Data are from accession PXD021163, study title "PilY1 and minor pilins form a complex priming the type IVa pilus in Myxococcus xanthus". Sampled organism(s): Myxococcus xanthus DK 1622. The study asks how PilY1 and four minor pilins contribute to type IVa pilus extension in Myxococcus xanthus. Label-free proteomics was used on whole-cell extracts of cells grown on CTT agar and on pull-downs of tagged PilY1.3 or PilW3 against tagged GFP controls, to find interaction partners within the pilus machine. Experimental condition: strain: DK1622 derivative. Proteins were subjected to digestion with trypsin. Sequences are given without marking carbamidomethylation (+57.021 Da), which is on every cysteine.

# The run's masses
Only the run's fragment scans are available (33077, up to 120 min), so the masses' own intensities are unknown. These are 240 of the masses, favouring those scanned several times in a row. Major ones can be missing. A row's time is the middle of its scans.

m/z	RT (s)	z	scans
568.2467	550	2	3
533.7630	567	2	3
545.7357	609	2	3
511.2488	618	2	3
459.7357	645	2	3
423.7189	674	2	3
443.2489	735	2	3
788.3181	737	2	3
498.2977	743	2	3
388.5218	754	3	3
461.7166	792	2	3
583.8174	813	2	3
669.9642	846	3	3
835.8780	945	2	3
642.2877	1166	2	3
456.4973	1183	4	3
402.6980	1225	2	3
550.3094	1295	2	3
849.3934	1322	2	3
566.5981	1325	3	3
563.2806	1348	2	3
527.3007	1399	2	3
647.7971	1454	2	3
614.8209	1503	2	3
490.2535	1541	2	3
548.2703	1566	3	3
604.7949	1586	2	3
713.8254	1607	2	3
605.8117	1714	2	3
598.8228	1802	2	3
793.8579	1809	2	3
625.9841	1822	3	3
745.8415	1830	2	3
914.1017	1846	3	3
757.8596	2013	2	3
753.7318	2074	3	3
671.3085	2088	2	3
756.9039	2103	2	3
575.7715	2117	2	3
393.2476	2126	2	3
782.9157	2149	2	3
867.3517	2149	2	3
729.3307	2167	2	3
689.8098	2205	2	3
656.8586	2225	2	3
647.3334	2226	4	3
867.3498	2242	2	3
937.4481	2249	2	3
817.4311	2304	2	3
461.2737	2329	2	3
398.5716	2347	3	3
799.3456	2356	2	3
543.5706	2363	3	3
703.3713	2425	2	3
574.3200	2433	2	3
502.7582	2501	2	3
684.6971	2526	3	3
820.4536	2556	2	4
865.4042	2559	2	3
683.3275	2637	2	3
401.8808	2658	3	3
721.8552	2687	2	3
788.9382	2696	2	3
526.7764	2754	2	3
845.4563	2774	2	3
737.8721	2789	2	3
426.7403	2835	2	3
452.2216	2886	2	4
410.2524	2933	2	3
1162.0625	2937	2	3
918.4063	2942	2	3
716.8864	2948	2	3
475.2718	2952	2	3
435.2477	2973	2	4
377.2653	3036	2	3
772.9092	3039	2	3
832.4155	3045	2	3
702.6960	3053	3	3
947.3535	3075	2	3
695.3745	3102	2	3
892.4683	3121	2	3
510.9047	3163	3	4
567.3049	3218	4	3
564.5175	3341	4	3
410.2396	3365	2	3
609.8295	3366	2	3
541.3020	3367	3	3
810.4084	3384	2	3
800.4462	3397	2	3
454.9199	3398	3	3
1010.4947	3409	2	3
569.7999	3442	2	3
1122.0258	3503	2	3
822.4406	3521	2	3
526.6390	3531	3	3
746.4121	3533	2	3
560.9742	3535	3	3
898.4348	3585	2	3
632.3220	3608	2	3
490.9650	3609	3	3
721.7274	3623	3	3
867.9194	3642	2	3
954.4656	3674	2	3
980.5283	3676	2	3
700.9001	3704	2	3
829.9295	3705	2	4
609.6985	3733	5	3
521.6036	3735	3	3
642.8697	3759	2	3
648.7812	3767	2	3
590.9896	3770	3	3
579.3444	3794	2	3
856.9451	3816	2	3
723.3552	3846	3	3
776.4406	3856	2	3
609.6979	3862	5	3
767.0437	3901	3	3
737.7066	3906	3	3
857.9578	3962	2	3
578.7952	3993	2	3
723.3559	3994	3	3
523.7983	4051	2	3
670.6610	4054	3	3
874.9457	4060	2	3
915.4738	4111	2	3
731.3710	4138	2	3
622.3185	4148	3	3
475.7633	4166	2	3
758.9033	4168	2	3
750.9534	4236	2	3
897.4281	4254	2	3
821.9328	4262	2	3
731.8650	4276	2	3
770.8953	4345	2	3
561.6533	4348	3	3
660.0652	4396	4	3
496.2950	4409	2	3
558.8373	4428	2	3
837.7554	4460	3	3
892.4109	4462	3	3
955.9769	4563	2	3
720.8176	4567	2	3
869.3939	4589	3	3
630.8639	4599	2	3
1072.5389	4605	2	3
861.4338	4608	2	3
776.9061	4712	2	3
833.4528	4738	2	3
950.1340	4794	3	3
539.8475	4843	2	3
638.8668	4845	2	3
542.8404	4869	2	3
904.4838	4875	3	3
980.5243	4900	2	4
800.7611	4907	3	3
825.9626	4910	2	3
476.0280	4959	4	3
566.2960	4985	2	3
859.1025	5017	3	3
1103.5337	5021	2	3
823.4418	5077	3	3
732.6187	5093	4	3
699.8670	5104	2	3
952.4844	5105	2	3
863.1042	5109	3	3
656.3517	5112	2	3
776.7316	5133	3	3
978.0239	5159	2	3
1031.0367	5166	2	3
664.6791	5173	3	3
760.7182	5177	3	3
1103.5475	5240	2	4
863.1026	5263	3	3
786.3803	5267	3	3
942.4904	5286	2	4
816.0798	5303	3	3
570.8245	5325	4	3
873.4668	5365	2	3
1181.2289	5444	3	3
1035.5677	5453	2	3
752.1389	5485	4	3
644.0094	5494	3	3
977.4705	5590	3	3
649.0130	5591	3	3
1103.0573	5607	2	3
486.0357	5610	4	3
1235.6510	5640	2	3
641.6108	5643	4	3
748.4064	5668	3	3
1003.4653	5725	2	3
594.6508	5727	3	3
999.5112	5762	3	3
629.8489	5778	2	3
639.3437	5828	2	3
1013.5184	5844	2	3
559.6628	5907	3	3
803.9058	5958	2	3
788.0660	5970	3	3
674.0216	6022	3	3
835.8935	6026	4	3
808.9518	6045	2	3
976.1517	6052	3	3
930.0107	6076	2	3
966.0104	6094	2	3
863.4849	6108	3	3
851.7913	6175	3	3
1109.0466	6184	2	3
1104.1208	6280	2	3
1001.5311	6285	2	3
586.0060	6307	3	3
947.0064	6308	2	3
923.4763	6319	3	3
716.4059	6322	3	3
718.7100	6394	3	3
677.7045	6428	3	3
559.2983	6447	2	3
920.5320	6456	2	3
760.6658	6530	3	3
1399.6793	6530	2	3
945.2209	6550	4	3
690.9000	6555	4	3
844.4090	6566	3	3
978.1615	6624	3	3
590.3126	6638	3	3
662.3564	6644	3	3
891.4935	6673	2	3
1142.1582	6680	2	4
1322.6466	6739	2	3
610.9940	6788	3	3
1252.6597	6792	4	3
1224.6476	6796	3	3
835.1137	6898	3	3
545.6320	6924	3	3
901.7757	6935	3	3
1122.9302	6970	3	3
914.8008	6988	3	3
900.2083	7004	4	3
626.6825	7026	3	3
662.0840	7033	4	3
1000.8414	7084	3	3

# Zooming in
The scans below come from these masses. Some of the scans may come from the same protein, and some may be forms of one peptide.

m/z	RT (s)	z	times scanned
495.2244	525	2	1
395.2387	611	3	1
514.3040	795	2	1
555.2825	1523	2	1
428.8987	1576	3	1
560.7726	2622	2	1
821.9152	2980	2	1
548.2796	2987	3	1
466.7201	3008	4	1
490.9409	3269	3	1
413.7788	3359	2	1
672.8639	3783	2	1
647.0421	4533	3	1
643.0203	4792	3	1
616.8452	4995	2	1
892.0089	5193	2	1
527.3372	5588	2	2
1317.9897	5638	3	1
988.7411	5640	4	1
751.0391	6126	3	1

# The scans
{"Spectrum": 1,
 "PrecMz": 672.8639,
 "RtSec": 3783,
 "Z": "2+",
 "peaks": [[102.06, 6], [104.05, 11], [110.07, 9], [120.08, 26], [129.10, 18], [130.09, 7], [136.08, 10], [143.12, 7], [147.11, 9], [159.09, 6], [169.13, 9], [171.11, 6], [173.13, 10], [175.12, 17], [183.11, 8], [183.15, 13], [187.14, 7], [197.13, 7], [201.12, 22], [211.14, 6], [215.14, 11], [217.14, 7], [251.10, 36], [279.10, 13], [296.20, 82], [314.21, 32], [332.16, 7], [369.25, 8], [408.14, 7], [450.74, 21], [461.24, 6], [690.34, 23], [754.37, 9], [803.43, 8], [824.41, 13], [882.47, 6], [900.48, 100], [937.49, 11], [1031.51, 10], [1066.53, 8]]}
Rank 1: LSLMPLGTAQADK
Conf.: 99%
Fragment assignments:
  104.05 imm(M)
  129.10 y_1-H2O
  130.09 y_1-NH3
  143.12 LG-CO internal
  147.11 y_1
  171.11 LG internal
  173.13 a_2
  183.11 b_2-H2O
  183.15 PL-CO internal
  201.12 b_2
  211.14 PL internal
  296.20 b_3-H2O
  314.21 b_3
  332.16 SLM internal
  450.74 y_9^2
  461.24 y_4
  690.34 y_7
  803.43 y_8
  882.47 y_9-H2O
  900.48 y_9
  1031.51 y_10

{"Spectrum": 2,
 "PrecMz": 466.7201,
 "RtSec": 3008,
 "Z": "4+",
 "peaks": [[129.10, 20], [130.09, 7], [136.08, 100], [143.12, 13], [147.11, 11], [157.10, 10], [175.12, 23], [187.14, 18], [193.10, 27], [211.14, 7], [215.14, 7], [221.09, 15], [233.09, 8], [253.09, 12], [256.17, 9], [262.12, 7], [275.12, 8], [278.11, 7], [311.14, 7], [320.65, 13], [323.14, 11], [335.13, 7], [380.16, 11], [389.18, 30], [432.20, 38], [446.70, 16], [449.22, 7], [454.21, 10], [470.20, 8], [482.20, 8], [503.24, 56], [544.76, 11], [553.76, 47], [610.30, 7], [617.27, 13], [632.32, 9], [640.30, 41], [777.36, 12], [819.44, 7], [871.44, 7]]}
Rank 1: YGYGGFITLDHHAPCR
Conf.: 99%
Fragment assignments:
  136.08 imm(Y)
  175.12 y_1
  187.14 IT-CO internal
  193.10 a_2
  215.14 IT internal
  221.09 b_2
  253.09 DH internal
  262.12 GGF internal
  275.12 HH internal
  278.11 GYG internal
  320.65 y_5^2
  335.13 GYGG internal
  389.18 y_6^2
  432.20 y_3
  446.70 y_7^2
  503.24 y_4
  544.76 y_9-H2O^2
  553.76 y_9^2
  610.30 y_10^2
  640.30 y_5
  777.36 y_6

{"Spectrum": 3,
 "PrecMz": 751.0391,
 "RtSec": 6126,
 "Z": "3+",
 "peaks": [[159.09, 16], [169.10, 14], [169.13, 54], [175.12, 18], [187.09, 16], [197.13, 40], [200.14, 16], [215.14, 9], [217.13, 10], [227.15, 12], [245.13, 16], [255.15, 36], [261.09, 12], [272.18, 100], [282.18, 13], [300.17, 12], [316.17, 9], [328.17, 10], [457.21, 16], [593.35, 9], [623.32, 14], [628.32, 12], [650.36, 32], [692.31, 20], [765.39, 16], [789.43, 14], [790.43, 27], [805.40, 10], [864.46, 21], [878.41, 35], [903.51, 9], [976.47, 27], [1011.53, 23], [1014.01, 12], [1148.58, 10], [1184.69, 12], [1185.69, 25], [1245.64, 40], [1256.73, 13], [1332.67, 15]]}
Rank 1: WIPVMEYSPHFVDGLASFR
Conf.: 99%
Fragment assignments:
  159.09 imm(W)
  169.13 PV-CO internal
  175.12 y_1
  197.13 PV internal
  261.09 ME internal
  272.18 a_2
  300.17 b_2
  328.17 PVM internal
  457.21 PVME internal
  623.32 y_11^2
  650.36 y_6
  765.39 y_7
  864.46 y_8
  878.41 y_15^2
  976.47 y_17^2
  1011.53 y_9
  1148.58 y_10
  1245.64 y_11
  1332.67 y_12

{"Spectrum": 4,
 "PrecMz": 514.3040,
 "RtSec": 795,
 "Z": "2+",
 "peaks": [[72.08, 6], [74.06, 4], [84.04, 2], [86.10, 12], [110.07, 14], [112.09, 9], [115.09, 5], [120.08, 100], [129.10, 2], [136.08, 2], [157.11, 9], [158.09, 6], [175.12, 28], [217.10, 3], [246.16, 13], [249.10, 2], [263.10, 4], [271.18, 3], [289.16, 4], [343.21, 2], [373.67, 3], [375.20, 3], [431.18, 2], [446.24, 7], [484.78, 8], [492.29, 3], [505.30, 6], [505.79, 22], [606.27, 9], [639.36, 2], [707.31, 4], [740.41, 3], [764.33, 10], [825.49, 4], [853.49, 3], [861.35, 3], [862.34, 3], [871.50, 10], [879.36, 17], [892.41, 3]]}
Rank 1: RPAQSVTLR
Conf.: 99%
Fragment assignments:
  72.08 imm(V)
  74.06 imm(T)
  84.04 imm(Q-NH3)
  86.10 imm(L/I)
  112.09 imm(R-NH3)
  157.11 y_1-H2O
  158.09 y_1-NH3
  175.12 y_1
  271.18 y_2-NH3
  505.30 precursor-H2O^2
  505.79 precursor-NH3^2
  639.36 b_6
  740.41 b_7
  825.49 a_8
  853.49 b_8
  871.50 y_8

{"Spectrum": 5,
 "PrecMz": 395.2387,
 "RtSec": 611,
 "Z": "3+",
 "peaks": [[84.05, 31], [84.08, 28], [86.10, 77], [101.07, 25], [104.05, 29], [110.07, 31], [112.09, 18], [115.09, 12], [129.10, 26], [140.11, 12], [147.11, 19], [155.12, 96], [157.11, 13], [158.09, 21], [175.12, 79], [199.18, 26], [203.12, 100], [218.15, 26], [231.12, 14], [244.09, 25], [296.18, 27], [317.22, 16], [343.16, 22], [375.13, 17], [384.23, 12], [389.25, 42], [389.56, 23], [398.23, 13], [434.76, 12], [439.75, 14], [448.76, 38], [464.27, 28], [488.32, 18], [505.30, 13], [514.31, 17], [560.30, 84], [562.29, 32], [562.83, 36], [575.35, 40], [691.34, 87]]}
Rank 1: RRPAQSVTLR
Conf.: 99%
Fragment assignments:
  84.05 imm(Q-NH3)
  86.10 imm(L/I)
  101.07 imm(Q)
  112.09 imm(R-NH3)
  157.11 b_2^2
  158.09 y_1-NH3
  175.12 y_1
  296.18 b_2-NH3
  389.25 y_3
  389.56 precursor-NH3^3
  398.23 b_7^2
  439.75 b_8-H2O^2
  448.76 b_8^2
  464.27 b_4-NH3
  488.32 y_4
  505.30 b_9^2
  514.31 y_9^2
  575.35 y_5

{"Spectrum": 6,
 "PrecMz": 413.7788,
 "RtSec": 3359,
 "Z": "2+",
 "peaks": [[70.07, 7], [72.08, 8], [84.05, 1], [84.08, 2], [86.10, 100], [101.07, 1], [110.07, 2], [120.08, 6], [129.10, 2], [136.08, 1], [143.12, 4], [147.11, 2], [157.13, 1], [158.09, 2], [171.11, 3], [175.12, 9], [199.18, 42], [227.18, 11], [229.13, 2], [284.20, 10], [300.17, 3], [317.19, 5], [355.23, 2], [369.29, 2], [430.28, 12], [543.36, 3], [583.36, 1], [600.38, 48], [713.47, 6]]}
Rank 1: LLGIIAAR
Conf.: 99%
Fragment assignments:
  86.10 imm(L/I)
  143.12 LG-CO internal
  158.09 y_1-NH3
  171.11 LG internal
  175.12 y_1
  199.18 a_2
  227.18 b_2
  229.13 y_2-NH3
  284.20 b_3
  300.17 y_3-NH3
  317.19 y_3
  355.23 GIIA internal
  430.28 y_4
  543.36 y_5
  583.36 y_6-NH3
  600.38 y_6
  713.47 y_7

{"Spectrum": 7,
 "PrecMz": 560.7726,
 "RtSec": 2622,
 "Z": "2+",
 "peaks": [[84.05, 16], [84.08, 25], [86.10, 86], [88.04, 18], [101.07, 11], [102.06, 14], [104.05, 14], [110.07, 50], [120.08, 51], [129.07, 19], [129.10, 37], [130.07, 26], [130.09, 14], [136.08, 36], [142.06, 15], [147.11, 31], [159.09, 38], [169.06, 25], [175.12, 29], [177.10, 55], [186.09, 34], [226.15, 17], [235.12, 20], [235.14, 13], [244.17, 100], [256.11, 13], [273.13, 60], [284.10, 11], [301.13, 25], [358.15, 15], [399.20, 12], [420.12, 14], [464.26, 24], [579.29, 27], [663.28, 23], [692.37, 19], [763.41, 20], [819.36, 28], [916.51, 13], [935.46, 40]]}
Rank 1: GQGDALDAAFR
Conf.: 99%
Fragment assignments:
  84.05 imm(Q-NH3)
  86.10 imm(L/I)
  88.04 imm(D)
  101.07 imm(Q)
  120.08 imm(F)
  169.06 b_2-NH3
  175.12 y_1
  186.09 b_2
  464.26 y_4
  579.29 y_5
  692.37 y_6
  763.41 y_7
  935.46 y_9

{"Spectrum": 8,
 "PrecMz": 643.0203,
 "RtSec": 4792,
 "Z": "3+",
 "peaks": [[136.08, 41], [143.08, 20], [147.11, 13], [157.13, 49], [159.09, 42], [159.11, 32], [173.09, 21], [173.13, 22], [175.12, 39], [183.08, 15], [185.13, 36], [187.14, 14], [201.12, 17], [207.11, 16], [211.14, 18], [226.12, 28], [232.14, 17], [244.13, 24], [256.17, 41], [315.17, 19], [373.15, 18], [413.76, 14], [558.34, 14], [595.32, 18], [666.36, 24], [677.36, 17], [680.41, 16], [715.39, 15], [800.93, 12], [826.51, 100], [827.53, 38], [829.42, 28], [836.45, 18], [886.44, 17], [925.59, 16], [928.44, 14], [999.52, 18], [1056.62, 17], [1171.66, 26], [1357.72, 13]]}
Rank 1: AAIATAAWDMVPNKLNLK
Conf.: 99%
Fragment assignments:
  143.08 b_2
  147.11 y_1
  159.09 imm(W)
  226.12 ATA-H2O internal
  244.13 ATA internal
  256.17 b_3
  315.17 ATAA internal
  373.15 AWD internal
  413.76 y_7^2
  680.41 PNKLNL internal
  800.93 y_14^2
  826.51 y_7
  836.45 y_15^2
  925.59 y_8
  1056.62 y_9
  1171.66 y_10
  1357.72 y_11

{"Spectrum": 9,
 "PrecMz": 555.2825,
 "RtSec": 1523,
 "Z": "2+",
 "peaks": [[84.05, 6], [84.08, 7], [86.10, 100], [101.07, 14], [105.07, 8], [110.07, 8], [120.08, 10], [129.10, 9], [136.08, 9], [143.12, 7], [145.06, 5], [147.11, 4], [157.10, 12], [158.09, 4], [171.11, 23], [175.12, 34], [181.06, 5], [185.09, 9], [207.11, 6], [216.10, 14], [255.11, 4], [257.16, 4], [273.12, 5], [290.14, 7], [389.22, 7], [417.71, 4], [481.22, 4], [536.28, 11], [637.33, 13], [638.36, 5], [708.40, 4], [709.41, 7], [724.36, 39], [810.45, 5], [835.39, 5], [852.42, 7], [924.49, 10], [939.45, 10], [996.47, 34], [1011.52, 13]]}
Rank 1: IGSQSTFVDR
Conf.: 99%
Fragment assignments:
  84.05 imm(Q-NH3)
  86.10 imm(L/I)
  101.07 imm(Q)
  120.08 imm(F)
  143.12 a_2
  145.06 GS internal
  158.09 y_1-NH3
  171.11 b_2
  175.12 y_1
  216.10 SQ internal
  273.12 y_2-NH3
  290.14 y_2
  389.22 y_3
  417.71 y_7-H2O^2
  536.28 y_4
  637.33 y_5
  724.36 y_6
  835.39 y_7-NH3
  852.42 y_7
  939.45 y_8
  996.47 y_9

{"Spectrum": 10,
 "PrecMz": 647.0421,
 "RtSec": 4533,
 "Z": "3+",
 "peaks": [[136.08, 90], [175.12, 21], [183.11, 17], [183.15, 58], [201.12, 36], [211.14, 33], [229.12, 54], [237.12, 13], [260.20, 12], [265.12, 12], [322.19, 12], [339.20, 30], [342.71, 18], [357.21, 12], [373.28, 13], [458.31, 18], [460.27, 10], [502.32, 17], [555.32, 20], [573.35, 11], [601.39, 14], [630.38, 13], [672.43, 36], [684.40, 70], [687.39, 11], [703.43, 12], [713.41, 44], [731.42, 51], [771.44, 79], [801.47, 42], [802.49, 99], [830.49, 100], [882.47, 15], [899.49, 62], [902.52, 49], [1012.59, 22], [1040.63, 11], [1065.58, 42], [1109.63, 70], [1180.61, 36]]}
Rank 1: RFVGLGTVPLQSPELAVR
Conf.: 99%
Fragment assignments:
  175.12 y_1
  183.11 TV-H2O internal
  183.15 PL-CO internal
  201.12 TV internal
  211.14 PL internal
  339.20 PLQ internal
  342.71 y_6^2
  357.21 b_7-H2O^2
  458.31 y_4
  460.27 b_4
  555.32 y_10^2
  573.35 b_5
  630.38 b_6
  684.40 y_6
  703.43 a_7
  713.41 b_7-H2O
  731.42 b_7
  771.44 y_7
  802.49 a_8
  830.49 b_8
  882.47 y_8-NH3
  899.49 y_8
  1012.59 y_9
  1040.63 b_10
  1109.63 y_10

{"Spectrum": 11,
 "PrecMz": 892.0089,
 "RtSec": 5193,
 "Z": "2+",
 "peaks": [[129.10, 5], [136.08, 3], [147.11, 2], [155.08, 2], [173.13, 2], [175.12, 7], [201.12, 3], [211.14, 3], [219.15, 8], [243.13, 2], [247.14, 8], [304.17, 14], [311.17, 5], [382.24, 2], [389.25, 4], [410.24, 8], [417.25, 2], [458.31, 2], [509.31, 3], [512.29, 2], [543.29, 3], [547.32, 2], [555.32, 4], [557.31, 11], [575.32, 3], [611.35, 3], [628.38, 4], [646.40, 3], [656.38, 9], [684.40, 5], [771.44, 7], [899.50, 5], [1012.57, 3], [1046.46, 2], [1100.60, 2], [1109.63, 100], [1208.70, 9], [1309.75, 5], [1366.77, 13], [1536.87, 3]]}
Relative to scan 10, this peptide measures about 156.10 Da lighter. Recurring here: that scan's y_1, y_4, y_6, y_8, y_10 and y_10^2. Shifted by that mass: that scan's b_4 to 304.17 (b_3 here), b_5 to 417.25 (b_4 here), b_7 to 575.32 (b_6 here).
Rank 1: FVGLGTVPLQSPELAVR
Conf.: 99%
Fragment assignments:
  173.13 TV-CO internal
  175.12 y_1
  201.12 TV internal
  211.14 PL internal
  219.15 a_2
  243.13 EL internal
  247.14 b_2
  304.17 b_3
  389.25 a_4
  417.25 b_4
  458.31 y_4
  547.32 a_6
  555.32 y_10^2
  557.31 b_6-H2O
  575.32 b_6
  656.38 b_7-H2O
  684.40 y_6
  771.44 b_8
  899.50 y_8
  1012.57 b_10
  1109.63 y_10
  1208.70 y_11
  1309.75 y_12
  1366.77 y_13
  1536.87 y_15

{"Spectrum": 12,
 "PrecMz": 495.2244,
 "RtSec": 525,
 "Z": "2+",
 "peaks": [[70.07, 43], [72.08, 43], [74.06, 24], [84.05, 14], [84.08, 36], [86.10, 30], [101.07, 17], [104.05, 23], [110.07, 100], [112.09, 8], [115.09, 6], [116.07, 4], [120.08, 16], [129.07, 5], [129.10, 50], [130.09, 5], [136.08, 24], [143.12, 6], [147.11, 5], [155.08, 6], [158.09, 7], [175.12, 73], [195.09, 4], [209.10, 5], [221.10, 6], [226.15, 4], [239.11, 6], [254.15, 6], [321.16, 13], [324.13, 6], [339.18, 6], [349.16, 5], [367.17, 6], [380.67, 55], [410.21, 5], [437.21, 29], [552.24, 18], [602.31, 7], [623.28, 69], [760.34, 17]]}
Rank 1: AGTHADFDR
Conf.: 99%
Fragment assignments:
  74.06 imm(T)
  101.07 a_2
  110.07 imm(H)
  112.09 imm(R-NH3)
  120.08 imm(F)
  129.07 b_2
  158.09 y_1-NH3
  175.12 y_1
  209.10 HA internal
  221.10 TH-H2O internal
  239.11 TH internal
  324.13 HAD internal
  339.18 a_4
  349.16 b_4-H2O
  367.17 b_4
  380.67 y_6^2
  437.21 y_3
  552.24 y_4
  623.28 y_5
  760.34 y_6

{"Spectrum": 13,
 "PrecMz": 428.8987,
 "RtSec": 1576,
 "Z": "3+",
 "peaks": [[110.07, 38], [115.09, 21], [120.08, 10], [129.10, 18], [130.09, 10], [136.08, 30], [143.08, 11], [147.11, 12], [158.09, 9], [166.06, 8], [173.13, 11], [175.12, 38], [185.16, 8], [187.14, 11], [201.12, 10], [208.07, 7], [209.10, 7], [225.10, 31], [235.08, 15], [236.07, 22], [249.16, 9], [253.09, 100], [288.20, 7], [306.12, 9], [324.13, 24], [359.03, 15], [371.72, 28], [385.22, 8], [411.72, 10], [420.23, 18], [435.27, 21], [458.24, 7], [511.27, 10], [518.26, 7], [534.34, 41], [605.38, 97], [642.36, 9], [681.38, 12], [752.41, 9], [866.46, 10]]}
Rank 1: AALYNAGLAHQR
Conf.: 99%
Fragment assignments:
  110.07 imm(H)
  115.09 a_2
  136.08 imm(Y)
  143.08 b_2
  158.09 y_1-NH3
  175.12 y_1
  511.27 y_4
  681.38 y_6
  752.41 y_7
  866.46 y_8

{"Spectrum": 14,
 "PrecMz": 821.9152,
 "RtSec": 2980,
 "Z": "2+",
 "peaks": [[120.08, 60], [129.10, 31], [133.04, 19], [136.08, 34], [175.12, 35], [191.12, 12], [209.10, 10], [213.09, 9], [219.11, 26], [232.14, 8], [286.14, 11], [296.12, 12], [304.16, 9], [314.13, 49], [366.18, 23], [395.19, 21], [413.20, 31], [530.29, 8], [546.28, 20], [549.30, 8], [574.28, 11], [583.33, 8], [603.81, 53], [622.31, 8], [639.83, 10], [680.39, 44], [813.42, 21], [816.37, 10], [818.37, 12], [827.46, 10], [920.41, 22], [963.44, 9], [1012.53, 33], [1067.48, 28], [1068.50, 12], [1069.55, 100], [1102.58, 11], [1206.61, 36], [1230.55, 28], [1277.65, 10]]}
Rank 1: FAFAHGGGAFPHTLGR
Conf.: 99%
Fragment assignments:
  120.08 imm(F)
  175.12 y_1
  191.12 a_2
  209.10 AH internal
  219.11 b_2
  232.14 y_2
  366.18 b_3
  546.28 a_5
  574.28 b_5
  583.33 y_5
  603.81 y_12^2
  680.39 y_6
  813.42 precursor-NH3^2
  816.37 b_9
  827.46 y_7
  963.44 b_10
  1012.53 y_10
  1069.55 y_11
  1206.61 y_12
  1277.65 y_13

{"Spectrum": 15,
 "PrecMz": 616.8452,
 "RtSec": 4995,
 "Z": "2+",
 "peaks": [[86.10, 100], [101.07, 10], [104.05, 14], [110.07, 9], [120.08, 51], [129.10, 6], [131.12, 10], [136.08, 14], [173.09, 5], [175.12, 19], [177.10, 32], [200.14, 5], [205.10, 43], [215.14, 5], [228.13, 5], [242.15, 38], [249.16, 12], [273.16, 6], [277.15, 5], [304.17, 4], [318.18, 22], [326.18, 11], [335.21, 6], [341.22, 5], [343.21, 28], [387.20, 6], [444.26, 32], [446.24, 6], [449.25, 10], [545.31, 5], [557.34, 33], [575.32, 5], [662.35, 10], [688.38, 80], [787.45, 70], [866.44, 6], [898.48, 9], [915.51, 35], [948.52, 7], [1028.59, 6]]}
Rank 1: GFLQVMLTPAR
Conf.: 99%
Fragment assignments:
  86.10 imm(L/I)
  101.07 imm(Q)
  104.05 imm(M)
  120.08 imm(F)
  175.12 y_1
  177.10 a_2
  200.14 QV-CO internal
  205.10 b_2
  215.14 LT internal
  228.13 QV internal
  242.15 LQ internal
  318.18 b_3
  326.18 y_3-NH3
  341.22 LQV internal
  343.21 y_3
  444.26 y_4
  446.24 b_4
  449.25 y_8-H2O^2
  545.31 b_5
  557.34 y_5
  688.38 y_6
  787.45 y_7
  898.48 y_8-NH3
  915.51 y_8
  1028.59 y_9

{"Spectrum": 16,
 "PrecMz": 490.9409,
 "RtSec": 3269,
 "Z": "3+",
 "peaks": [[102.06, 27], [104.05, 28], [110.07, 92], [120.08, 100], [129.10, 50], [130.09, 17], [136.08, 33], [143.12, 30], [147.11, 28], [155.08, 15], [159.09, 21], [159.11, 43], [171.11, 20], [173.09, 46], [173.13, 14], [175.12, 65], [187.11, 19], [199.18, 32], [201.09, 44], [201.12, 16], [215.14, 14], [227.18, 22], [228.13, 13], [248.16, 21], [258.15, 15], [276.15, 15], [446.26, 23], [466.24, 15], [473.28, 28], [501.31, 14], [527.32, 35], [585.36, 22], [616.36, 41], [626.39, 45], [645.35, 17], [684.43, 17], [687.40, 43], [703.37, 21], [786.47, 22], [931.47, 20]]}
Rank 1: AELLLSAQGHYLR
Conf.: 90%
Fragment assignments:
  102.06 imm(E)
  110.07 imm(H)
  136.08 imm(Y)
  173.09 a_2
  175.12 y_1
  201.09 b_2
  466.24 y_8^2
  645.35 y_5
  931.47 y_8

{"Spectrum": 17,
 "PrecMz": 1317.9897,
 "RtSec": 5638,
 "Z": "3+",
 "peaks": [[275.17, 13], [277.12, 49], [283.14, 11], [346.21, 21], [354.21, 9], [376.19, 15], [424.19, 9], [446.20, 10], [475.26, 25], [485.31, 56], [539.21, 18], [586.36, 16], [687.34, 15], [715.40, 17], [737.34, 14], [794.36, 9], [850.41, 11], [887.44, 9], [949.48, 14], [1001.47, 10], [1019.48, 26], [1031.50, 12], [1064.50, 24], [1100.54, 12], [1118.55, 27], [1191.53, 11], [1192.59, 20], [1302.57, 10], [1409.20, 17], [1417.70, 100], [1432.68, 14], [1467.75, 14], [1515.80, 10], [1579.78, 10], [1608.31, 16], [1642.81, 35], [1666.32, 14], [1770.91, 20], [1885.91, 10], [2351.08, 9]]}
Rank 1: VVFEFDGPQVPGYQLQYVDKPIIQCGSGDETPLAGK
Conf.: 90%
Fragment assignments:
  275.17 y_3
  277.12 FE internal
  283.14 GPQ internal
  346.21 b_3
  376.19 VFE internal
  424.19 FEF internal
  446.20 PGYQ internal
  475.26 b_4
  485.31 y_5
  539.21 FEFD internal
  586.36 y_6
  687.34 PGYQLQ internal
  715.40 y_7
  737.34 b_6
  794.36 b_7
  887.44 y_9
  1001.47 b_9-H2O
  1019.48 b_9
  1031.50 y_11
  1100.54 b_10-H2O
  1118.55 b_10
  1191.53 y_12
  1302.57 y_13-NH3
  1409.20 y_26-NH3^2
  1417.70 y_26^2
  1432.68 y_14
  1579.78 y_29^2
  1608.31 y_30^2
  1642.81 y_16
  1770.91 y_17
  1885.91 y_18

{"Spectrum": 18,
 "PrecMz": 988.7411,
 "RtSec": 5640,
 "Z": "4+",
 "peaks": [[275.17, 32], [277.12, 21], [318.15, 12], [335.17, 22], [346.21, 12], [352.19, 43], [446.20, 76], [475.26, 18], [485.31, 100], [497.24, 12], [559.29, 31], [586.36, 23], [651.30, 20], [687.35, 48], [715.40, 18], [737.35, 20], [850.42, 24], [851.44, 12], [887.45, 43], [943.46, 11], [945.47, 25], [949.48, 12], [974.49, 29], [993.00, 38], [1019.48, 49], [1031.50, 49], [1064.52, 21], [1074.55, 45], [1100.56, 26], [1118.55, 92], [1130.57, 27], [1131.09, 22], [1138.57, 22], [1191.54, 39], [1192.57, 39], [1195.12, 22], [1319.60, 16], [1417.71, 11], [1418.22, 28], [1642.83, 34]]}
Same neutral mass as scan 17, at another charge and at about the same time. Shared peaks include that scan's y_5, y_6, y_7, y_9, y_11, y_12, y_16 and y_26^2.
Rank 1: VVFEFDGPQVPGYQLQYVDKPIIQCGSGDETPLAGK
Conf.: 99%
Fragment assignments:
  275.17 y_3
  277.12 FE internal
  318.15 PGY internal
  346.21 b_3
  446.20 PGYQ internal
  475.26 b_4
  485.31 y_5
  559.29 PGYQL internal
  586.36 y_6
  651.30 y_13-H2O^2
  687.35 PGYQLQ internal
  715.40 y_7
  737.35 b_6
  887.45 y_9
  943.46 y_18^2
  945.47 y_26^3
  974.49 y_10
  993.00 y_19^2
  1019.48 b_9
  1031.50 y_11
  1074.55 y_20^2
  1100.56 b_10-H2O
  1118.55 b_10
  1138.57 y_21^2
  1191.54 y_12
  1195.12 y_22^2
  1319.60 y_13
  1417.71 y_26^2
  1418.22 y_26^2 13C
  1642.83 y_16

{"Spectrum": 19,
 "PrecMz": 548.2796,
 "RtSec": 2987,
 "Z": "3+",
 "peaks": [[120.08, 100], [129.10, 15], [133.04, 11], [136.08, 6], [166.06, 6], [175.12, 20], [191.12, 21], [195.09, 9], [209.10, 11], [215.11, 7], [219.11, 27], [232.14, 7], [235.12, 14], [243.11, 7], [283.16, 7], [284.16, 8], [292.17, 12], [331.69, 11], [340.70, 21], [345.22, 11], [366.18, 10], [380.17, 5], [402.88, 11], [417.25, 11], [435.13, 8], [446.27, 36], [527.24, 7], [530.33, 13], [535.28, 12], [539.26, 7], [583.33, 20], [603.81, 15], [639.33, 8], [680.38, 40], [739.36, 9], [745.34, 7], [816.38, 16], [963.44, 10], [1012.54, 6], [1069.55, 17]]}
Same neutral mass as scan 14, at another charge and at about the same time. The peaks in common include scan 14's b_10, y_1, y_2, y_5, y_6, y_10, y_11 and y_12^2.
Rank 1: FAFAHGGGAFPHTLGR
Conf.: 99%
Fragment assignments:
  120.08 imm(F)
  175.12 y_1
  191.12 a_2
  195.09 HG internal
  209.10 AH internal
  215.11 y_2-NH3
  219.11 b_2
  232.14 y_2
  235.12 PH internal
  243.11 GGGA internal
  283.16 y_5-H2O^2
  292.17 y_5^2
  331.69 y_6-H2O^2
  340.70 y_6^2
  345.22 y_3
  366.18 b_3
  446.27 y_4
  535.28 y_11^2
  583.33 y_5
  603.81 y_12^2
  639.33 y_13^2
  680.38 y_6
  745.34 b_8
  816.38 b_9
  963.44 b_10
  1012.54 y_10
  1069.55 y_11

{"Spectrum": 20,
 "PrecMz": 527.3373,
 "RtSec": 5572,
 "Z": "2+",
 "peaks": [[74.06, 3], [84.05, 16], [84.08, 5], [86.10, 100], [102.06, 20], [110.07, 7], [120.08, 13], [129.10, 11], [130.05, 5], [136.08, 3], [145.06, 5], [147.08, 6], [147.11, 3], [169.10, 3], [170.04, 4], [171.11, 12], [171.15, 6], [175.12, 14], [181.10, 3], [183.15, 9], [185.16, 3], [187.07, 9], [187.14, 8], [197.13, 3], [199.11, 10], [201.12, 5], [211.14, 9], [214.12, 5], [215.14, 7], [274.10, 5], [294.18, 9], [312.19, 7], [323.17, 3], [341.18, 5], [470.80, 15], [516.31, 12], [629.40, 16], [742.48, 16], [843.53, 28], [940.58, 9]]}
Rank 1: LPTLLELVR
Conf.: 99%
Fragment assignments:
  74.06 imm(T)
  84.05 imm(E-H2O)
  86.10 imm(L/I)
  102.06 imm(E)
  171.11 PT-CO internal
  175.12 y_1
  181.10 PT-H2O internal
  183.15 a_2
  187.14 TL-CO internal
  197.13 TL-H2O internal
  199.11 PT internal
  211.14 b_2
  215.14 TL internal
  294.18 b_3-H2O
  312.19 b_3
  470.80 y_8^2
  516.31 y_4
  629.40 y_5
  742.48 y_6
  843.53 y_7
  940.58 y_8

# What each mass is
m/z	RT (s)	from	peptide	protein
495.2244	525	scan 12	AGTHADFDR	Lipoprotein (Q1DEX4)
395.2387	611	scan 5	RRPAQSVTLR	Lipoprotein (Q1DEX4)
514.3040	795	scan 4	RPAQSVTLR	Lipoprotein (Q1DEX4)
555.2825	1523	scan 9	IGSQSTFVDR	Conserved domain protein (Q1D067)
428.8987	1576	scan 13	AALYNAGLAHQR	Conserved domain protein (Q1D067)
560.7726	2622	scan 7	GQGDALDAAFR	Conserved domain protein (Q1D067)
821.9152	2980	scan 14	FAFAHGGGAFPHTLGR	2-amino-3-carboxymuconate-6-semialdehyde decarboxylase (Q1DDU4)
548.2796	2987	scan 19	FAFAHGGGAFPHTLGR	2-amino-3-carboxymuconate-6-semialdehyde decarboxylase (Q1DDU4)
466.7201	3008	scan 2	YGYGGFITLDHHAPCR	2-amino-3-carboxymuconate-6-semialdehyde decarboxylase (Q1DDU4)
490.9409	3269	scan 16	AELLLSAQGHYLR	Conserved domain protein (Q1D067)
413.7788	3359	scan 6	LLGIIAAR	Conserved domain protein (Q1D067)
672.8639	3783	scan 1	LSLMPLGTAQADK	Alginate export domain-containing protein (Q1DFS2)
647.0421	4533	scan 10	RFVGLGTVPLQSPELAVR	2-amino-3-carboxymuconate-6-semialdehyde decarboxylase (Q1DDU4)
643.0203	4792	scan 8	AAIATAAWDMVPNKLNLK	Alginate export domain-containing protein (Q1DFS2)
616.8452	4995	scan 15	GFLQVMLTPAR	Lipoprotein (Q1DEX4)
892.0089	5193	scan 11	FVGLGTVPLQSPELAVR	2-amino-3-carboxymuconate-6-semialdehyde decarboxylase (Q1DDU4)
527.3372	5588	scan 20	LPTLLELVR	Lipoprotein (Q1DEX4)
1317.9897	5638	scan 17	VVFEFDGPQVPGYQLQYVDKPIIQCGSGDETPLAGK	Lipoprotein (Q1DEX4)
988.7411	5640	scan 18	VVFEFDGPQVPGYQLQYVDKPIIQCGSGDETPLAGK	Lipoprotein (Q1DEX4)
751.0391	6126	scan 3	WIPVMEYSPHFVDGLASFR	Alginate export domain-containing protein (Q1DFS2)

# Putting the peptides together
- Scans 1, 3 and 8: 3 peptides of Alginate export domain-containing protein (MXAN_0219, Q1DFS2). These scans cover residues 169-187, 289-301 and 513-530 of its 608 residues.
- Scans 2, 10, 11, 14 and 19: 4 peptides of 2-amino-3-carboxymuconate-6-semialdehyde decarboxylase (MXAN_0918, Q1DDU4). These scans cover residues 21-36, 111-128 and 221-236 of its 338 residues.
- Scans 4, 5, 12, 15, 17, 18 and 20: 6 peptides of Lipoprotein (MXAN_0530, Q1DEX4). These scans cover residues 114-123, 127-182 and 201-209 of its 246 residues.
- Scans 6, 7, 9, 13 and 16: 5 peptides of Conserved domain protein (MXAN_5819, Q1D067). These scans cover residues 87-98, 118-128, 145-152, 242-254 and 328-337 of its 370 residues.